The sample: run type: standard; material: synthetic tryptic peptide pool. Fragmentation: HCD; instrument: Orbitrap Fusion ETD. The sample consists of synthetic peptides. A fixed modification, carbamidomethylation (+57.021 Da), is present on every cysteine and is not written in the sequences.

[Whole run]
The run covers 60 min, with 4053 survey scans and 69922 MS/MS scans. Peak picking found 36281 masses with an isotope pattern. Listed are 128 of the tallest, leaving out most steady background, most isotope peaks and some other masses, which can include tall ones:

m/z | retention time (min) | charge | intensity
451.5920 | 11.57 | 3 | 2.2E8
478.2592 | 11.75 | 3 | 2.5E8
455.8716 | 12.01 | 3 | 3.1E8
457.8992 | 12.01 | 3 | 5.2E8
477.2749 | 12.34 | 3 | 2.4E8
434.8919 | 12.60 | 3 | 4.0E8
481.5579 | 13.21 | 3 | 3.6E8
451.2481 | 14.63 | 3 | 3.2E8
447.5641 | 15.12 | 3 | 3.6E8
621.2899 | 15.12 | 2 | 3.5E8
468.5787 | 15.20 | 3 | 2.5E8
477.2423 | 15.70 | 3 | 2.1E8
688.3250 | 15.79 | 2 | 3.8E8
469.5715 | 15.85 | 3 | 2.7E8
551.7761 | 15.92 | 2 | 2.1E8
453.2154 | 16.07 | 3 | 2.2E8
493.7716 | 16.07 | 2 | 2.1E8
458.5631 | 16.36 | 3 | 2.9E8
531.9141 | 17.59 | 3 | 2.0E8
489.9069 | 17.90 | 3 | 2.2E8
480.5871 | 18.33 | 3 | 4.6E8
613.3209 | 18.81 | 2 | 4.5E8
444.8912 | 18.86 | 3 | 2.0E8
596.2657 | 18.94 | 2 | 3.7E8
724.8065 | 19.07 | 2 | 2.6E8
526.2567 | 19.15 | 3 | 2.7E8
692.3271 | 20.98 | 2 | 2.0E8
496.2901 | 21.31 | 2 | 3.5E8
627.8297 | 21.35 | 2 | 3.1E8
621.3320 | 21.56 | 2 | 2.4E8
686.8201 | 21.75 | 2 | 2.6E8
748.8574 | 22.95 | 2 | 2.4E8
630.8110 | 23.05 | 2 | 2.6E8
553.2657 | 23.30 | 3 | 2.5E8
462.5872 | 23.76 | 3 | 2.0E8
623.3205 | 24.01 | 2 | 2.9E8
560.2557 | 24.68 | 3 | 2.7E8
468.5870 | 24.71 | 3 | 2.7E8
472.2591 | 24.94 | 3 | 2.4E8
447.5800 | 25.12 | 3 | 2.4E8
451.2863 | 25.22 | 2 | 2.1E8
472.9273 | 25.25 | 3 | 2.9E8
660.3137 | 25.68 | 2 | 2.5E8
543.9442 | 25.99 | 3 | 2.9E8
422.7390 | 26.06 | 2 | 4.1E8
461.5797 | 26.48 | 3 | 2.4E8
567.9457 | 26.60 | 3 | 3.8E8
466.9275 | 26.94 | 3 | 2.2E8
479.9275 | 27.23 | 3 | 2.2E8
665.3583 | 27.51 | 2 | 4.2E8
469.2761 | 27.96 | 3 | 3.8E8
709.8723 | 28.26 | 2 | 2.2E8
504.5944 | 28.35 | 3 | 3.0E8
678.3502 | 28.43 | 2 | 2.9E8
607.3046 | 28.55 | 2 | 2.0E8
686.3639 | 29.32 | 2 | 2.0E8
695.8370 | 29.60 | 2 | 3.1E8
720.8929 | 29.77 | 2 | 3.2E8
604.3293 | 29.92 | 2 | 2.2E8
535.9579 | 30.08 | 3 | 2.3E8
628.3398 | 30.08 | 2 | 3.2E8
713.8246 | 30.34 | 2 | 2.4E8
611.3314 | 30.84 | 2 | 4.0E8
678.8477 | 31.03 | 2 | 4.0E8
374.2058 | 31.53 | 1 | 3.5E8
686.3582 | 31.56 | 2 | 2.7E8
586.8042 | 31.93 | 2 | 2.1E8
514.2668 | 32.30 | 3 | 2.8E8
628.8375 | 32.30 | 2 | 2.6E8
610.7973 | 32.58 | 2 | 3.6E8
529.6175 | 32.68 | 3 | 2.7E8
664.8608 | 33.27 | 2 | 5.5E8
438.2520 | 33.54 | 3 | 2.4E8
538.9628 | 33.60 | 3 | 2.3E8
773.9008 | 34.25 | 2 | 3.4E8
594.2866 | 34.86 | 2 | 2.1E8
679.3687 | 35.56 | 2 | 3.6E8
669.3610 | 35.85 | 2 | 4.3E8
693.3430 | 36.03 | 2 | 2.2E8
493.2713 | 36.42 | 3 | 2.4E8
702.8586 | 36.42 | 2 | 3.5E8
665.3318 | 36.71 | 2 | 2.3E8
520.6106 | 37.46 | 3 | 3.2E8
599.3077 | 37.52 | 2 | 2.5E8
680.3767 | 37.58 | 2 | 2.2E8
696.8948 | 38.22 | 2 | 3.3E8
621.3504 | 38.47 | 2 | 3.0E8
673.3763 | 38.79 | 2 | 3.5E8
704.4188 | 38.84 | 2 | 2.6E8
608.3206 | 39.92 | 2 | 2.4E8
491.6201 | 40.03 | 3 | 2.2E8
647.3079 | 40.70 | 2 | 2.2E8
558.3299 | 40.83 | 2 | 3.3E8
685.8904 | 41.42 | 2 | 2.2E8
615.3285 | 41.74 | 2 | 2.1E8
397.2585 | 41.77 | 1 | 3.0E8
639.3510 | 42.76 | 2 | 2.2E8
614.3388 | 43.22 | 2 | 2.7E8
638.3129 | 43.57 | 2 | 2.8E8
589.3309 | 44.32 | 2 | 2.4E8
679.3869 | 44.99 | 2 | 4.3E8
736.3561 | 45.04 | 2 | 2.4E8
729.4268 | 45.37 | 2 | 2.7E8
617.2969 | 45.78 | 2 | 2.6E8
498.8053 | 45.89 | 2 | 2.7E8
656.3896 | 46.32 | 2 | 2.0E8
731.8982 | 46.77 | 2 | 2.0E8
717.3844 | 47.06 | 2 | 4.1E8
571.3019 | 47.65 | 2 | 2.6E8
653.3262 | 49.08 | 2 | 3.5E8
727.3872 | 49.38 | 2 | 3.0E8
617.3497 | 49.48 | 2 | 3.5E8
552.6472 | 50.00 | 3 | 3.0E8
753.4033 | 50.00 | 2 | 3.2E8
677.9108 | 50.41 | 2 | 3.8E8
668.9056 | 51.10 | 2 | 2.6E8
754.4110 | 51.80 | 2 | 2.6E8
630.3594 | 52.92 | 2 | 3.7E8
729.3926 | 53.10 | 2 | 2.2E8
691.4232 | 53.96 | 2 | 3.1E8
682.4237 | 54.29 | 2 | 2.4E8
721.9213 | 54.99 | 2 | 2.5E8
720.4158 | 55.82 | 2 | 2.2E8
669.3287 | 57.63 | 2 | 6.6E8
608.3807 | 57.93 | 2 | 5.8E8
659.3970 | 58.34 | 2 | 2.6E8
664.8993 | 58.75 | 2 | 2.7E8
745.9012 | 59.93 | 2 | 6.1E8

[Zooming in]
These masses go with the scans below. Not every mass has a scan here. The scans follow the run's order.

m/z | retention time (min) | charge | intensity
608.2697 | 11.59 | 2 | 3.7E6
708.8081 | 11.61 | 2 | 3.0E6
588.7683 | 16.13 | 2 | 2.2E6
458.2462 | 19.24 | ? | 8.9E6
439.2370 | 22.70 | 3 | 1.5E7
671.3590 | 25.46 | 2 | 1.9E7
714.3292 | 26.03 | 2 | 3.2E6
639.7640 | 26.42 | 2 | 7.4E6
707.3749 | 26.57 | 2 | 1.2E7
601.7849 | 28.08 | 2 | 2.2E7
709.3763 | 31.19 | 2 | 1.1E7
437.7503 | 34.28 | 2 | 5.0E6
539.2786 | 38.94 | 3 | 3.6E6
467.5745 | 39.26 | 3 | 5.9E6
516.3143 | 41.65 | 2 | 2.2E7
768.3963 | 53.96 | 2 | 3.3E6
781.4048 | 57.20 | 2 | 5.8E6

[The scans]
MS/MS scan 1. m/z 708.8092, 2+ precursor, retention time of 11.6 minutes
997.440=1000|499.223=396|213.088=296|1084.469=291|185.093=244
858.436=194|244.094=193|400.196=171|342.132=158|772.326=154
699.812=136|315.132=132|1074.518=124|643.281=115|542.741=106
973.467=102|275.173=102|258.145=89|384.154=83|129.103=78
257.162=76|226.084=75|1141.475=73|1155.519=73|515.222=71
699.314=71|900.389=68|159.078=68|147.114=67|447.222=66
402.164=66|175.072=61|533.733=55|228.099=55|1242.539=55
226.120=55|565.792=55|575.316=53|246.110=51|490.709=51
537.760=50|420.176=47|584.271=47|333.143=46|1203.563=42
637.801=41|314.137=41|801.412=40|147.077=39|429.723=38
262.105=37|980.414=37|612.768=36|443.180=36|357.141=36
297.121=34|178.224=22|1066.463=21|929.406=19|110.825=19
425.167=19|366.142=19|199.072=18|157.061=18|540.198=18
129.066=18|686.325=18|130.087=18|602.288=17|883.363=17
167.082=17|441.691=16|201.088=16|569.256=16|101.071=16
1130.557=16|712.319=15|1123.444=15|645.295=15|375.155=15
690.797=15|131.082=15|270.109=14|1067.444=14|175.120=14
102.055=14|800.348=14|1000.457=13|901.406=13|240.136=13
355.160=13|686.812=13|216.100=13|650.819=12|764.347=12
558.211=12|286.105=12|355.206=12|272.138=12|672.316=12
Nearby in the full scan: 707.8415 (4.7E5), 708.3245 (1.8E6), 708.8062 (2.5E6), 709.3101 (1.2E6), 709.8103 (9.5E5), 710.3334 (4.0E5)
Candidate: SSSASPQEQDQD[Dehydrated]R [85%]
Interpreted peaks:
175.120	y1
272.138	y2
400.196	y3
515.222	y4
643.281	y5
772.326	y6
900.389	y7
997.440	y8
499.223	y8++
1084.469	y9
542.741	y9++
1155.519	y10
1242.539	y11
175.072	b2
262.105	b3
333.143	b4
420.176	b5
645.295	b7
883.363	y7-NH3
441.691	y7-H2O++
980.414	y8-NH3
490.709	y8-NH3++
1066.463	y9-H2O
1067.444	y9-NH3
533.733	y9-H2O++
569.256	y10-H2O++
612.768	y11-H2O++
157.061	b2-H2O
244.094	b3-H2O
315.132	b4-H2O
402.164	b5-H2O
147.077	a2
699.812	precursor-H2O++
131.082	SA-CO internal
159.078	SA internal
167.082	SP-H2O internal
185.093	SP internal
226.084	QD[Dehydrated] internal
226.120	PQ internal
228.099	SSA-H2O internal
246.110	SSA internal
355.160	PQE internal
101.071	imm Q
102.055	imm E
901.406	y7 isotope

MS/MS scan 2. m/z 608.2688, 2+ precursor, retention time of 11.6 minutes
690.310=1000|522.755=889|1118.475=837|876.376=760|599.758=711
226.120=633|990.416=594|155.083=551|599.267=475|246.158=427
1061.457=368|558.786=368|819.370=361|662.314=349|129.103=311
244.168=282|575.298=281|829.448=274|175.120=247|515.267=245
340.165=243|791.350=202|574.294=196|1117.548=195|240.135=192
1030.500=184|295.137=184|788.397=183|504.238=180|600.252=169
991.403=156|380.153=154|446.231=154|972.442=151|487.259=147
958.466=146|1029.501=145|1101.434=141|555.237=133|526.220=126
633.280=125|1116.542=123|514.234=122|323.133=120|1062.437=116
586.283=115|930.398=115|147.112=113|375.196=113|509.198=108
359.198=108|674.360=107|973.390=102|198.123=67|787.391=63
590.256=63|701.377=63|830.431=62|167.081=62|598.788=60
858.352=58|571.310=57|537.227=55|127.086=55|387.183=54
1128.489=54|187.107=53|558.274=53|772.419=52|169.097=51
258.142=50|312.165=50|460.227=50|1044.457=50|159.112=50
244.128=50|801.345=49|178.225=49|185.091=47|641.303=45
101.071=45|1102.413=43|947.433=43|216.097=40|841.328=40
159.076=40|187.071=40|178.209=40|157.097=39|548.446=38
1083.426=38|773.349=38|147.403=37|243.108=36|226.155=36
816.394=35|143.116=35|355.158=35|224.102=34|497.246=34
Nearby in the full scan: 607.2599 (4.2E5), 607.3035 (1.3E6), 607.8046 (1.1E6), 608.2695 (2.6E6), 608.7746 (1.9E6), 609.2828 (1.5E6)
Candidate: PGANGEGEEEAR [99%]
Interpreted peaks:
175.120	y1
246.158	y2
375.196	y3
504.238	y4
633.280	y5
690.310	y6
876.376	y8
990.416	y9
1061.457	y10
1118.475	y11
155.083	b2
226.120	b3
340.165	b4
841.328	b9
801.345	y7-H2O
858.352	y8-H2O
973.390	y9-NH3
1101.434	y11-NH3
323.133	b4-NH3
380.153	b5-NH3
509.198	b6-NH3
127.086	a2
198.123	a3
312.165	a4
599.267	precursor-H2O++
599.758	precursor-NH3++
159.076	GE-CO internal
187.071	GE internal
243.108	GAN internal
600.252	precursor-NH3++ isotope
991.403	y9 isotope

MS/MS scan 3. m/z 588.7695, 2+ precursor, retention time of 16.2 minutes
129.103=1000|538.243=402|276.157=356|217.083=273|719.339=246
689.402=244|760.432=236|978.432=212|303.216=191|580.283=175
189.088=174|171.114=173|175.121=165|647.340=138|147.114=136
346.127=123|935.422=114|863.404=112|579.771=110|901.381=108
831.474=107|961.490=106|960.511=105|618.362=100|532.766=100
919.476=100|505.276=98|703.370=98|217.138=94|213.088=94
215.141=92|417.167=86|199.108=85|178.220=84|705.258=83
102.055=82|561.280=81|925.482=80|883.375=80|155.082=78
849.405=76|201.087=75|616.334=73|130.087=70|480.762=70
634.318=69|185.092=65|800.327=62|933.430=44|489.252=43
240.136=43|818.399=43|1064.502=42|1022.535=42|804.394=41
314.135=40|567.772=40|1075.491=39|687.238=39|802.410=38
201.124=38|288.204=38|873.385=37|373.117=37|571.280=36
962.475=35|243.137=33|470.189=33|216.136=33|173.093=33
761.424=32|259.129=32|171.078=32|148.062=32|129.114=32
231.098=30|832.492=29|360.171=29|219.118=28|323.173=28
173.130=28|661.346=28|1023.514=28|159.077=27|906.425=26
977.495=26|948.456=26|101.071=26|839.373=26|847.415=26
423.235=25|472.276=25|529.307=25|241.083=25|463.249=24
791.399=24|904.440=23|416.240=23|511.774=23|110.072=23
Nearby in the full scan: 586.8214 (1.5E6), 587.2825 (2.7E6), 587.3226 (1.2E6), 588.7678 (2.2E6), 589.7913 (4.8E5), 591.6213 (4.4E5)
Candidate: TPDCSSGPVKE [99%]
Interpreted peaks:
148.062	y1
276.157	y2
472.276	y4
529.307	y5
616.334	y6
703.370	y7
863.404	y8
978.432	y9
1075.491	y10
538.243	y10++
199.108	b2
314.135	b3
705.258	b7
901.381	b9
259.129	y2-NH3
687.238	b7-H2O
883.375	b9-H2O
171.114	a2
873.385	a9
579.771	precursor-H2O++
373.117	PDC internal
102.055	imm E

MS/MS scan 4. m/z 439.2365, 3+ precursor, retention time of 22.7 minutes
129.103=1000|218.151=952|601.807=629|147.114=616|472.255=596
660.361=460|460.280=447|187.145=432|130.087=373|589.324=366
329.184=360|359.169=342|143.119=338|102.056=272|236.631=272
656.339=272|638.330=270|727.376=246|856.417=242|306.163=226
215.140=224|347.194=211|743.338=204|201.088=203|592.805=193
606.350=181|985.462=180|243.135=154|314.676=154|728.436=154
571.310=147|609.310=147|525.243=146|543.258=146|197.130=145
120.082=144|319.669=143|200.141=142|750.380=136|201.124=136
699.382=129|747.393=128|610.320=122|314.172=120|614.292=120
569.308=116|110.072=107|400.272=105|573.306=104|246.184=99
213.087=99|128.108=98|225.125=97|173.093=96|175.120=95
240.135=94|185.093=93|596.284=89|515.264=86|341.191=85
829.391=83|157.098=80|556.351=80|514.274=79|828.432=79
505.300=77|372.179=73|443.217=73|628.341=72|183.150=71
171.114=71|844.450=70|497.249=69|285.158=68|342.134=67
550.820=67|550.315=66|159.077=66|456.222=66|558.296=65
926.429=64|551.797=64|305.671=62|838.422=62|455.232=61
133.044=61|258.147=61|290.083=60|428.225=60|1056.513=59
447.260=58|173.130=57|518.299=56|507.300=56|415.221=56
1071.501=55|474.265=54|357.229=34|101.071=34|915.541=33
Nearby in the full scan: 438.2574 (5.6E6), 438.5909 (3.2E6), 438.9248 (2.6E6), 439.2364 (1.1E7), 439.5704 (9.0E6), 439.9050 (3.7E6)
Candidate: LSRDPSAELEAK [99%]
Interpreted peaks:
147.114	y1
218.151	y2
347.194	y3
460.280	y4
589.324	y5
660.361	y6
747.393	y7
844.450	y8
558.296	y10++
601.807	y11++
201.124	b2
357.229	b3
472.255	b4
236.631	b4++
569.308	b5
285.158	b5++
656.339	b6
727.376	b7
856.417	b8
129.103	y1-H2O
130.087	y1-NH3
200.141	y2-H2O
329.184	y3-H2O
571.310	y5-H2O
592.805	y11-H2O++
455.232	b4-NH3
638.330	b6-H2O
319.669	b6-H2O++
173.130	a2
628.341	a6
699.382	a7
828.432	a8
157.098	PS-CO internal
159.077	SA internal
173.093	AE-CO internal
185.093	PS internal
201.088	AE internal
213.087	DP internal
215.140	EL-CO internal
225.125	EL-H2O internal
243.135	EL internal
314.172	AEL internal
359.169	SRD internal
372.179	ELE internal
443.217	AELE internal
456.222	SRDP internal
102.056	imm E

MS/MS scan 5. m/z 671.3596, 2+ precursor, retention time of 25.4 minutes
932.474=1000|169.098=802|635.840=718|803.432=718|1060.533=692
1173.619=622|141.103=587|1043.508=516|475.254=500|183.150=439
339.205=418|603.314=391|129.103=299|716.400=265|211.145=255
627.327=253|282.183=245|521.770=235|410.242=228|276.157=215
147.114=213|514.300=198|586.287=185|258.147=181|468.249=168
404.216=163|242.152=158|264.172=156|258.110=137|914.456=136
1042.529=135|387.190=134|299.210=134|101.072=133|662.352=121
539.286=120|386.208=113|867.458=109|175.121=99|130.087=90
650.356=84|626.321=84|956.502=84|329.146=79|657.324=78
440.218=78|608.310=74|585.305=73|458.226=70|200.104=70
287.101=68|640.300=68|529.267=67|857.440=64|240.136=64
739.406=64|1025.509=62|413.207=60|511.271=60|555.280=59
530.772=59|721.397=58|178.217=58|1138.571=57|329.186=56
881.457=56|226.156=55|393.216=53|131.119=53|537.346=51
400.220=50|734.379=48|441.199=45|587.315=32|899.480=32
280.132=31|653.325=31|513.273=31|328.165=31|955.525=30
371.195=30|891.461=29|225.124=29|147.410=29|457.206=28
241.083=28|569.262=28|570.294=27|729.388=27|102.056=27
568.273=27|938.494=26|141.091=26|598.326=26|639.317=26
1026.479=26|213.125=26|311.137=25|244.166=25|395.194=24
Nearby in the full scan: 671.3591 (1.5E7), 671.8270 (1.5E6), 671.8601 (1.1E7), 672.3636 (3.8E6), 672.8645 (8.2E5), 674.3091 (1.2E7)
Candidate: APLQESIQAQEK [99%]
Interpreted peaks:
147.114	y1
276.157	y2
404.216	y3
475.254	y4
603.314	y5
716.400	y6
803.432	y7
932.474	y8
1060.533	y9
530.772	y9++
1173.619	y10
587.315	y10++
635.840	y11++
169.098	b2
282.183	b3
410.242	b4
539.286	b5
626.321	b6
739.406	b7
867.458	b8
938.494	b9
129.103	y1-H2O
130.087	y1-NH3
258.147	y2-H2O
386.208	y3-H2O
387.190	y3-NH3
458.226	y4-NH3
585.305	y5-H2O
586.287	y5-NH3
914.456	y8-H2O
1042.529	y9-H2O
1043.508	y9-NH3
521.770	y9-H2O++
627.327	y11-NH3++
264.172	b3-H2O
393.216	b4-NH3
608.310	b6-H2O
721.397	b7-H2O
141.103	a2
598.326	a6
662.352	precursor-H2O++
183.150	PL-CO internal
200.104	QA internal
211.145	PL internal
242.152	LQ internal
258.110	QE internal
311.137	AQE-H2O internal
328.165	QAQ internal
329.146	AQE internal
329.186	SIQ internal
339.205	PLQ internal
371.195	LQE internal
400.220	SIQA internal
457.206	QAQE internal
468.249	PLQE internal
555.280	PLQES internal
101.072	imm Q
102.056	imm E

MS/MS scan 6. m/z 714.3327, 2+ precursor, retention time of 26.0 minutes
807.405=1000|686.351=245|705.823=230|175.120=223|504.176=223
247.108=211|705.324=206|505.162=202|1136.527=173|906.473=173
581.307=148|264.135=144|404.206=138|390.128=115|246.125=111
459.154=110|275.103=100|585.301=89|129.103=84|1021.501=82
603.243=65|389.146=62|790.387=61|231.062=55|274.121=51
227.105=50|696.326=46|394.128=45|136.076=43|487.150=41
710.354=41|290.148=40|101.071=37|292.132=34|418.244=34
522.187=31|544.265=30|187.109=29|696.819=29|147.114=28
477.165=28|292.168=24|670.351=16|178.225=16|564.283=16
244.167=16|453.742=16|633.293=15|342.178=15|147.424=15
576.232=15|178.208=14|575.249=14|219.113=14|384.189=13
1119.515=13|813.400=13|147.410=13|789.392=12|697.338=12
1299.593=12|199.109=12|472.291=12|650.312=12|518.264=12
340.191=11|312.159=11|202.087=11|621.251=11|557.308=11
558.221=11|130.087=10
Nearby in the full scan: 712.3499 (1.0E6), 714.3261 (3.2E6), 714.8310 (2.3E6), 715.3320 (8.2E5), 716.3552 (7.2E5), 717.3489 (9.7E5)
Candidate: QYDDVPEYKDR [99%]
Interpreted peaks:
175.120	y1
290.148	y2
418.244	y3
581.307	y4
710.354	y5
807.405	y6
404.206	y6++
906.473	y7
453.742	y7++
1021.501	y8
1136.527	y9
1299.593	y10
292.132	b2
522.187	b4
621.251	b5
564.283	y4-NH3
789.392	y6-H2O
790.387	y6-NH3
274.121	b2-H2O
275.103	b2-NH3
389.146	b3-H2O
390.128	b3-NH3
504.176	b4-H2O
505.162	b4-NH3
603.243	b5-H2O
101.071	a1
264.135	a2
705.324	precursor-H2O++
705.823	precursor-NH3++
199.109	PE-CO internal
227.105	PE internal
231.062	DD internal
292.168	YK internal
312.159	DVP internal
394.128	YDD internal
518.264	PEYK internal
633.293	PEYKD internal
136.076	imm Y

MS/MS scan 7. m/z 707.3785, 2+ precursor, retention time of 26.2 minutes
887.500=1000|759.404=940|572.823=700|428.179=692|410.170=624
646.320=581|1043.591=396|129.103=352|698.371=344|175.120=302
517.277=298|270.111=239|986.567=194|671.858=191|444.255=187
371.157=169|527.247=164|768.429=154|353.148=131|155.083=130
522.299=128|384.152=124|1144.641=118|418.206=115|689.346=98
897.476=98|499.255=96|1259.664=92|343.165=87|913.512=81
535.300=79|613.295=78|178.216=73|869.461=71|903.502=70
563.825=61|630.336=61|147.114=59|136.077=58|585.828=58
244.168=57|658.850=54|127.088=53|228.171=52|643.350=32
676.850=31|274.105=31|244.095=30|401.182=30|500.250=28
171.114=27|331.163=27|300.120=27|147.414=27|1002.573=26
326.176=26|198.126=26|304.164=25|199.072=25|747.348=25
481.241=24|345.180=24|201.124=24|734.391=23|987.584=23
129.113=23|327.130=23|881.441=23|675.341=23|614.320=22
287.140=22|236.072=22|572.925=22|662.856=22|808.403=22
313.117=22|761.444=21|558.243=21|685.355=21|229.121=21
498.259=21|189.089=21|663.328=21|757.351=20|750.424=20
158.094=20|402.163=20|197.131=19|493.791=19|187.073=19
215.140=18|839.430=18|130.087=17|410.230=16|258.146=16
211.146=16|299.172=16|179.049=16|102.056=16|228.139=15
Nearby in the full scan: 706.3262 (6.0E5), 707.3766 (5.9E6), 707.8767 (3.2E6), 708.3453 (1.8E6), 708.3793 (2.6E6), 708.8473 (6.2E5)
Candidate: [Delta:H(2)C(2)]-AGDTGVKLEVNER [90%]
Interpreted peaks:
175.120	y1
304.164	y2
418.206	y3
517.277	y4
646.320	y5
759.404	y6
887.500	y7
444.255	y7++
986.567	y8
493.791	y8++
1043.591	y9
522.299	y9++
1144.641	y10
572.823	y10++
1259.664	y11
630.336	y11++
658.850	y12++
155.083	b2
270.111	b3
371.157	b4
428.179	b5
527.247	b6
768.429	b8
897.476	b9
158.094	y1-NH3
287.140	y2-NH3
401.182	y3-NH3
500.250	y4-NH3
353.148	b4-H2O
410.170	b5-H2O
750.424	b8-H2O
127.088	a2
343.165	a4
499.255	a6
698.371	precursor-H2O++
201.124	EV-CO internal
228.171	VK internal
229.121	EV internal
244.095	NE internal
258.146	TGV internal
274.105	GDT internal
102.056	imm E
129.113	imm R
987.584	y8 isotope

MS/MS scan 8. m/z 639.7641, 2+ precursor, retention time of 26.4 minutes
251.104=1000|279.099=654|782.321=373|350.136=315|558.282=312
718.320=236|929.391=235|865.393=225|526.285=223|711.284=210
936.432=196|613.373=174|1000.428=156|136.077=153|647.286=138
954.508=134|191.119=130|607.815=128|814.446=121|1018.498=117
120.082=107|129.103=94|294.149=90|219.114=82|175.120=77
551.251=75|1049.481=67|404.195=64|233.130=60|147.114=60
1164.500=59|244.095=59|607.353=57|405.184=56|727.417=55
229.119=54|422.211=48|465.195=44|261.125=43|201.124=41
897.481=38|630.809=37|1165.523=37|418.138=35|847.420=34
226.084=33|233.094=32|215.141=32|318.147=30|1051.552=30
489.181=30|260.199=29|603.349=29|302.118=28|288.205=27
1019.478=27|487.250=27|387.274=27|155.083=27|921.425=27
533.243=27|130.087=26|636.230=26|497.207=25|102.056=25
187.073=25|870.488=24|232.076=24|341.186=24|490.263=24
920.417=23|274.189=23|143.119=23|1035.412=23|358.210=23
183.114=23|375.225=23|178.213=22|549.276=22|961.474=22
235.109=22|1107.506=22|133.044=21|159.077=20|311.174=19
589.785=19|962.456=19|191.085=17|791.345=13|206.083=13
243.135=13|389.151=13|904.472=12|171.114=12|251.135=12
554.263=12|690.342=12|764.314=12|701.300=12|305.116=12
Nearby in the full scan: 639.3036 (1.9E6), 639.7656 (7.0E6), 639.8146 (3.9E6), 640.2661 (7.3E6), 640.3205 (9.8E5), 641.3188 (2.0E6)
Candidate: DYAFACEQM[Oxidation]K [99%]
Interpreted peaks:
147.114	y1
294.149	y2
422.211	y3
551.251	y4
711.284	y5
782.321	y6
929.391	y7
465.195	y7++
1000.428	y8
279.099	b2
350.136	b3
497.207	b4
129.103	y1-H2O
130.087	y1-NH3
358.210	y3-CH4SO
404.195	y3-H2O
405.184	y3-NH3
487.250	y4-CH4SO
533.243	y4-H2O
647.286	y5-CH4SO
718.320	y6-CH4SO
764.314	y6-H2O
865.393	y7-CH4SO
936.432	y8-CH4SO
251.104	a2
191.119	AF-CO internal
219.114	AF internal
232.076	AC internal
235.109	YA internal
418.138	CEQ internal
489.181	ACEQ internal
102.056	imm E
120.082	imm F
133.044	imm C(cam)
136.077	imm Y

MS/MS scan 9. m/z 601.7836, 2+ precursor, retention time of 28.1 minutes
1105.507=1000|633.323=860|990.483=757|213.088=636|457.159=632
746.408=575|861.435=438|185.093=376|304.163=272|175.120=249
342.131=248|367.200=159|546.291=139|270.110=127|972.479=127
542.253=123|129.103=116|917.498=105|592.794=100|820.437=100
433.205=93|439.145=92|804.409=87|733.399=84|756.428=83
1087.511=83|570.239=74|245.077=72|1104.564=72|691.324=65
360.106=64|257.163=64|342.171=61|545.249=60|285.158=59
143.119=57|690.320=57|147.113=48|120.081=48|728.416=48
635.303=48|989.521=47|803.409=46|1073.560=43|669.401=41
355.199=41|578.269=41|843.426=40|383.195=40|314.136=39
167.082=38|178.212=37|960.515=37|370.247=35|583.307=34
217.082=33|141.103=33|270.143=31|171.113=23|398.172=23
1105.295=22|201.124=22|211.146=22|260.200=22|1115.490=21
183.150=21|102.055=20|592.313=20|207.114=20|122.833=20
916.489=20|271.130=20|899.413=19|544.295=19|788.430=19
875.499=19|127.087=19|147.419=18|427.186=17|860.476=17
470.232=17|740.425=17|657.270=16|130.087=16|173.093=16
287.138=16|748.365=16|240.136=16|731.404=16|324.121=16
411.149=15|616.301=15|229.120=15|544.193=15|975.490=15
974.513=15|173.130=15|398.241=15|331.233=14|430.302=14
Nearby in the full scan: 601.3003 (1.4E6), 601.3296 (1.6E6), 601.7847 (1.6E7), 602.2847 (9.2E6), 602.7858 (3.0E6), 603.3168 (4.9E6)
Candidate: PDEDISLEER [99%]
Interpreted peaks:
175.120	y1
304.163	y2
433.205	y3
546.291	y4
633.323	y5
746.408	y6
861.435	y7
990.483	y8
1105.507	y9
213.088	b2
342.131	b3
457.159	b4
570.239	b5
657.270	b6
287.138	y2-NH3
616.301	y5-NH3
843.426	y7-H2O
324.121	b3-H2O
439.145	b4-H2O
185.093	a2
314.136	a3
542.253	a5
173.130	IS-CO internal
201.124	IS internal
217.082	DE-CO internal
229.120	DI internal
245.077	DE internal
360.106	DED internal
102.055	imm E

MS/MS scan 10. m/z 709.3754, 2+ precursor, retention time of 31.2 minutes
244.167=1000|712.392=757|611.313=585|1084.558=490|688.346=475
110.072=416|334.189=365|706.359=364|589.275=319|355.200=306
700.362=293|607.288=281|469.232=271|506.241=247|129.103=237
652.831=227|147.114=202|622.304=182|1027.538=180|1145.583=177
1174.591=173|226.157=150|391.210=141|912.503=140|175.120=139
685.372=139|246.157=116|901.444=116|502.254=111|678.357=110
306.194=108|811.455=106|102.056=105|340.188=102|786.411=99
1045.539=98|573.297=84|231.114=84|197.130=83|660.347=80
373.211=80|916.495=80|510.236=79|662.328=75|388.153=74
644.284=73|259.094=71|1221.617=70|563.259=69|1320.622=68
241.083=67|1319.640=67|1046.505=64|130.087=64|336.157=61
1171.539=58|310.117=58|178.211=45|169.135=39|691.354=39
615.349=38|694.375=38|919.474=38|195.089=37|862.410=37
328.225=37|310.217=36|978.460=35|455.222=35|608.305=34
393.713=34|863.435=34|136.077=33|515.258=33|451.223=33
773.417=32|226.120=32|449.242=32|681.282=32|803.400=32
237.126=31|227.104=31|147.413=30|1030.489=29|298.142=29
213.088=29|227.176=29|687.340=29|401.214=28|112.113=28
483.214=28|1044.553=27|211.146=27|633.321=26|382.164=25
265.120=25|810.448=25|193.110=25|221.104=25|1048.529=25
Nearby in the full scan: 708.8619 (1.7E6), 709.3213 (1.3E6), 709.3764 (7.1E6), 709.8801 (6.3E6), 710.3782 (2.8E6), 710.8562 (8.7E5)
Candidate: [Delta:H(2)C(2)]-LGHGDTVPLEEPK [85%]
Interpreted peaks:
147.114	y1
244.167	y2
373.211	y3
502.254	y4
712.392	y6
811.455	y7
912.503	y8
1027.538	y9
1084.558	y10
1221.617	y11
611.313	y11++
197.130	b2
334.189	b3
391.210	b4
506.241	b5
607.288	b6
706.359	b7
803.400	b8
916.495	b9
1045.539	b10
1174.591	b11
129.103	y1-H2O
130.087	y1-NH3
226.157	y2-H2O
355.200	y3-H2O
694.375	y6-H2O
589.275	b6-H2O
688.346	b7-H2O
112.113	a1
169.135	a2
306.194	a3
678.357	a7
700.362	precursor-H2O++
195.089	GH internal
211.146	PL internal
227.104	EP internal
241.083	EE-H2O internal
259.094	EE internal
310.117	HGD internal
310.217	VPL internal
340.188	PLE internal
469.232	PLEE internal
102.056	imm E
110.072	imm H

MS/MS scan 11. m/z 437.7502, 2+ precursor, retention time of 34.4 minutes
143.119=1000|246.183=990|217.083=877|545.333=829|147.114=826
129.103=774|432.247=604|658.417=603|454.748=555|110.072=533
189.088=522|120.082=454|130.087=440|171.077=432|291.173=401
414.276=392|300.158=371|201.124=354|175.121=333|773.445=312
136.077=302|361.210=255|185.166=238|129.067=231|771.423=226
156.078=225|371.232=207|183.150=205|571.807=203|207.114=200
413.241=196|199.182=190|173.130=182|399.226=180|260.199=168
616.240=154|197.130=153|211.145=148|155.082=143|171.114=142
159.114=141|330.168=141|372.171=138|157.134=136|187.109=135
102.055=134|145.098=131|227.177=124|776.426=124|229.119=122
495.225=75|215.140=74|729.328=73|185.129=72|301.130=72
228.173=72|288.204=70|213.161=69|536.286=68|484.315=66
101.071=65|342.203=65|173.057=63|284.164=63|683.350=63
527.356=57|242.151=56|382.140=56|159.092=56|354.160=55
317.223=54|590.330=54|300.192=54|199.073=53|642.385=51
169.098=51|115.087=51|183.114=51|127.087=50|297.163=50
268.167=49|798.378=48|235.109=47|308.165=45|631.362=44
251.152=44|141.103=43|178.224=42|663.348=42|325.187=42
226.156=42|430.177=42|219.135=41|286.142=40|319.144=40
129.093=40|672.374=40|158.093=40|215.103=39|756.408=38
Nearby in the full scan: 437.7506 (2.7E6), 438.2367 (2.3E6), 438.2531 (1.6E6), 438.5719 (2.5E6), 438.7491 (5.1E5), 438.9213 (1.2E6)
Candidate: TDILADVK [99%]
Interpreted peaks:
147.114	y1
246.183	y2
361.210	y3
432.247	y4
545.333	y5
658.417	y6
773.445	y7
217.083	b2
330.168	b3
129.103	y1-H2O
130.087	y1-NH3
228.173	y2-H2O
199.073	b2-H2O
189.088	a2
286.142	ADV internal
300.158	LAD internal
342.203	DIL internal
399.226	LADV internal
413.241	DILA internal

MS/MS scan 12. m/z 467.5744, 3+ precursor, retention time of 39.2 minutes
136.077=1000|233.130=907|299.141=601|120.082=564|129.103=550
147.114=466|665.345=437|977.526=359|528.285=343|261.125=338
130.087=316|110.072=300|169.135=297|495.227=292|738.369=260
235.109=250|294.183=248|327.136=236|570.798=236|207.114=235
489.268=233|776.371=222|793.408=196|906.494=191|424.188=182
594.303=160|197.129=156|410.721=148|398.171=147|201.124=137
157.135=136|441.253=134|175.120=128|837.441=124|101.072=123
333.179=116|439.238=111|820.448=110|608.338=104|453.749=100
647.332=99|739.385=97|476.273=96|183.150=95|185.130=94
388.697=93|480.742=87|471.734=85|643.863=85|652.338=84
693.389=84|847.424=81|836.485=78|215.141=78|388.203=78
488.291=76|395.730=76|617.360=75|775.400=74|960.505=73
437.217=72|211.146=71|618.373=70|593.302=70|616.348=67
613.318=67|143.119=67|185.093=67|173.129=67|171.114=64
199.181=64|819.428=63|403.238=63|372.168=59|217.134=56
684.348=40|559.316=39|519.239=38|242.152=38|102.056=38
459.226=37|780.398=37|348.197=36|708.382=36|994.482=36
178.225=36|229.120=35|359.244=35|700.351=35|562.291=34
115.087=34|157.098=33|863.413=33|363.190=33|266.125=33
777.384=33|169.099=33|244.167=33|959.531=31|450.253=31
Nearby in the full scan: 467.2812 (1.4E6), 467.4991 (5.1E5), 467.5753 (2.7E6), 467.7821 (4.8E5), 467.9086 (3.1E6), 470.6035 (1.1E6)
Candidate: PYYALQHSFFK [99%]
Interpreted peaks:
147.114	y1
294.183	y2
441.253	y3
528.285	y4
665.345	y5
333.179	y5++
793.408	y6
906.494	y7
453.749	y7++
977.526	y8
489.268	y8++
570.798	y9++
652.338	y10++
261.125	b2
424.188	b3
495.227	b4
437.217	b7++
480.742	b8++
129.103	y1-H2O
130.087	y1-NH3
647.332	y5-H2O
775.400	y6-H2O
776.371	y6-NH3
388.203	y6-H2O++
388.697	y6-NH3++
960.505	y8-NH3
562.291	y9-NH3++
471.734	b8-H2O++
233.130	a2
157.135	AL-CO internal
185.130	AL internal
207.114	YA-CO internal
235.109	YA internal
242.152	LQ internal
266.125	QH internal
299.141	YY-CO internal
327.136	YY internal
348.197	YAL internal
372.168	HSF internal
398.171	YYA internal
450.253	ALQH internal
519.239	HSFF internal
101.072	imm Q
110.072	imm H
120.082	imm F
136.077	imm Y
777.384	y6-NH3 isotope

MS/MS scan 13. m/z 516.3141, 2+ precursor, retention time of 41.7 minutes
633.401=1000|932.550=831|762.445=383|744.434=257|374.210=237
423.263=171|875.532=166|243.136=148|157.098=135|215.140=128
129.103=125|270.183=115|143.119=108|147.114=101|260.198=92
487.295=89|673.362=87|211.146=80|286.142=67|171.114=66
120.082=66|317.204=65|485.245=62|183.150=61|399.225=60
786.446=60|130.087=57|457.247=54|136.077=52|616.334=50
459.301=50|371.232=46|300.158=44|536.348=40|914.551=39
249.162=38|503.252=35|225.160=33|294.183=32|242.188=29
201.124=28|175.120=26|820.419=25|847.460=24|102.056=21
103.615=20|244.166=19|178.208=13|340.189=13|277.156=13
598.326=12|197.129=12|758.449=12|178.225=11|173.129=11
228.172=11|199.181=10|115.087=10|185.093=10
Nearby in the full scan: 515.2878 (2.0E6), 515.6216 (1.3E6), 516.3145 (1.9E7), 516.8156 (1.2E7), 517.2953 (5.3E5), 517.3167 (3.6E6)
Candidate: VGIEPLYIK [99%]
Interpreted peaks:
147.114	y1
260.198	y2
423.263	y3
536.348	y4
633.401	y5
317.204	y5++
762.445	y6
875.532	y7
932.550	y8
157.098	b2
270.183	b3
399.225	b4
130.087	y1-NH3
744.434	y6-H2O
129.103	a2
242.188	a3
371.232	a4
143.119	GI-CO internal
171.114	GI internal
183.150	PL-CO internal
211.146	PL internal
215.140	IE-CO internal
243.136	IE internal
249.162	LY-CO internal
277.156	LY internal
300.158	GIE internal
340.189	IEP internal
374.210	PLY internal
487.295	PLYI internal
503.252	EPLY internal
102.056	imm E
136.077	imm Y

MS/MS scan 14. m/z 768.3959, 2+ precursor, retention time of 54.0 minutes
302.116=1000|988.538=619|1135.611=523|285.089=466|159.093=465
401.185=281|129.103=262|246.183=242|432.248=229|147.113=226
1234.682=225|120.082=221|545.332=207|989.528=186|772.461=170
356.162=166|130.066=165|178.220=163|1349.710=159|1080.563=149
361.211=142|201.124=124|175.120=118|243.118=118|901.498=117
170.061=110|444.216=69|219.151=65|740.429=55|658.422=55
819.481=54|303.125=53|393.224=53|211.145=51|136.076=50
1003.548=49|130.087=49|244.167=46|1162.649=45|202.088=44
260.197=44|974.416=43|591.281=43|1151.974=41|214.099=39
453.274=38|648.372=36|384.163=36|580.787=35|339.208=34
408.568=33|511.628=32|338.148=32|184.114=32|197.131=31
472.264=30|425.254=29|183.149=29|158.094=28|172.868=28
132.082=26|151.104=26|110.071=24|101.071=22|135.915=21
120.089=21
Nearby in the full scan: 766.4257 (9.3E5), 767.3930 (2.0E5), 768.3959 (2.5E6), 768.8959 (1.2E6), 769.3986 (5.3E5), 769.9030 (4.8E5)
Candidate: WDVFSENLLADVK [99%]
Interpreted peaks:
147.113	y1
246.183	y2
361.211	y3
432.248	y4
545.332	y5
658.422	y6
772.461	y7
901.498	y8
988.538	y9
1135.611	y10
1234.682	y11
1349.710	y12
302.116	b2
401.185	b3
129.103	y1-H2O
130.087	y1-NH3
444.216	SENL internal
120.082	imm F
159.093	imm W
989.528	y9 isotope

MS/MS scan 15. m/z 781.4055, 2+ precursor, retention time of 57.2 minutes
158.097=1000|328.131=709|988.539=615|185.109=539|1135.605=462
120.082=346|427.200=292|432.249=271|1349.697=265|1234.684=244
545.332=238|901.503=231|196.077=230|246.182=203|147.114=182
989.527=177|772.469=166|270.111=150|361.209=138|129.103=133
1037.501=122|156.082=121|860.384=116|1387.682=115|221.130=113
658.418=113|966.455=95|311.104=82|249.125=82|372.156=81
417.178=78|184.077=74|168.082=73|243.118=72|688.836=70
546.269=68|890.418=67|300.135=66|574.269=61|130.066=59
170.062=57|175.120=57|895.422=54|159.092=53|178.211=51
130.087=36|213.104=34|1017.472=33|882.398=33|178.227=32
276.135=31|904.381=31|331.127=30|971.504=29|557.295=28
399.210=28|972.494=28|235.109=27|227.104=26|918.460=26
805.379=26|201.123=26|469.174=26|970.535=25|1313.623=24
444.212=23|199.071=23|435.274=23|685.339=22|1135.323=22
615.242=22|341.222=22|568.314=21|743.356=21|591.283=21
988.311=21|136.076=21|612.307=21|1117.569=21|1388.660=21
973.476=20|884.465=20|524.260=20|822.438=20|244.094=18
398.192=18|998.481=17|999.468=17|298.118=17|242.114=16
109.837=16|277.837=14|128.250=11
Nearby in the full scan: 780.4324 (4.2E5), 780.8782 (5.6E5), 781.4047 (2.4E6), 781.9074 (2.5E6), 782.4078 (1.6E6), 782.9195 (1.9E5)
Relative to scan 14, this peptide measures about 26.02 Da heavier. Shared peaks include scan 14's y5, y6, y7, y8, y9, y10, y11 and y12. Shifted by that mass: scan 14's b2 to 328.131, b3 to 427.200.
Candidate: [Delta:H(2)C(2)]-WDVFSENLLADVK [80%]
Interpreted peaks:
147.114	y1
246.182	y2
361.209	y3
432.249	y4
545.332	y5
658.418	y6
772.469	y7
901.503	y8
988.539	y9
1135.605	y10
568.314	y10++
1234.684	y11
1349.697	y12
213.104	b1
328.131	b2
427.200	b3
574.269	b4
904.381	b7
1017.472	b8
129.103	y1-H2O
130.087	y1-NH3
970.535	y9-H2O
971.504	y9-NH3
999.468	b8-H2O
185.109	a1
300.135	a2
399.210	a3
546.269	a4
235.109	FS internal
244.094	EN internal
331.127	SEN internal
341.222	NLL internal
444.212	SENL internal
120.082	imm F
159.092	imm W
972.494	y9-NH3 isotope
989.527	y9 isotope

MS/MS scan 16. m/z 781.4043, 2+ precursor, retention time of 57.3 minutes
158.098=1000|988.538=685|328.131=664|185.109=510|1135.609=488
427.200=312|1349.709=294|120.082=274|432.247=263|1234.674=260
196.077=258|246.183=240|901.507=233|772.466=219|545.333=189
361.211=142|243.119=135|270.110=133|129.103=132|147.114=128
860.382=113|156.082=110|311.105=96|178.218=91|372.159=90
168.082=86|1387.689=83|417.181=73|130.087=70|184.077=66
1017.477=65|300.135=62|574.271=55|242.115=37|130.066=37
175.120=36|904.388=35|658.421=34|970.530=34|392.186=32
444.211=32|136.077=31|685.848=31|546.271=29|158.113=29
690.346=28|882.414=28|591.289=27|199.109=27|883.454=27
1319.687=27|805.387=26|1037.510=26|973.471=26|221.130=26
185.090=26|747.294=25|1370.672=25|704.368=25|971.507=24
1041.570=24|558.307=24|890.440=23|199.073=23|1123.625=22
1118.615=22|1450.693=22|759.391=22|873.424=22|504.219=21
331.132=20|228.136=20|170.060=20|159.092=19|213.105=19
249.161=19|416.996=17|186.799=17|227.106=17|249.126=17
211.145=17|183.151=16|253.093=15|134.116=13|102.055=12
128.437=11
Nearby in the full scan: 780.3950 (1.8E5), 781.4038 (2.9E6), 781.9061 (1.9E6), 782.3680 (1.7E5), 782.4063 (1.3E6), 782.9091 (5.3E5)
Against scan 14, this peptide measures about 26.02 Da heavier. Shared peaks include that scan's y5, y6, y7, y8, y9, y10, y11 and y12. Moved by the same mass: scan 14's b2 to 328.131, b3 to 427.200.
Candidate: [Delta:H(2)C(2)]-WDVFSENLLADVK [75%]
Interpreted peaks:
147.114	y1
246.183	y2
361.211	y3
432.247	y4
545.333	y5
658.421	y6
772.466	y7
901.507	y8
988.538	y9
1135.609	y10
1234.674	y11
1349.709	y12
213.105	b1
328.131	b2
427.200	b3
574.271	b4
904.388	b7
1017.477	b8
129.103	y1-H2O
130.087	y1-NH3
970.530	y9-H2O
971.507	y9-NH3
185.109	a1
300.135	a2
546.271	a4
228.136	NL internal
331.132	SEN internal
444.211	SENL internal
102.055	imm E
120.082	imm F
159.092	imm W

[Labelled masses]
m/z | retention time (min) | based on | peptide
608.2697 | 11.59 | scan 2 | PGANGEGEEEAR
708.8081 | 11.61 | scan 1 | SSSASPQEQDQD[Dehydrated]R
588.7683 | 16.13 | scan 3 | TPDCSSGPVKE
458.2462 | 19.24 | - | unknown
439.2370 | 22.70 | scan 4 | LSRDPSAELEAK
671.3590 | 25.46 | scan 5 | APLQESIQAQEK
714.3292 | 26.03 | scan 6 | QYDDVPEYKDR
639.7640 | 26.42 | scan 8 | DYAFACEQM[Oxidation]K
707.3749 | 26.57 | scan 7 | [Delta:H(2)C(2)]-AGDTGVKLEVNER
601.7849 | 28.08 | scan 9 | PDEDISLEER
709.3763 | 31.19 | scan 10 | [Delta:H(2)C(2)]-LGHGDTVPLEEPK
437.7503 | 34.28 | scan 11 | TDILADVK
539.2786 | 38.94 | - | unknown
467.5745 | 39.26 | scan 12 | PYYALQHSFFK
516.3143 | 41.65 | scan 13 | VGIEPLYIK
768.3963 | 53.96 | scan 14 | WDVFSENLLADVK
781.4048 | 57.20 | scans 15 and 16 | [Delta:H(2)C(2)]-WDVFSENLLADVK (uncertain)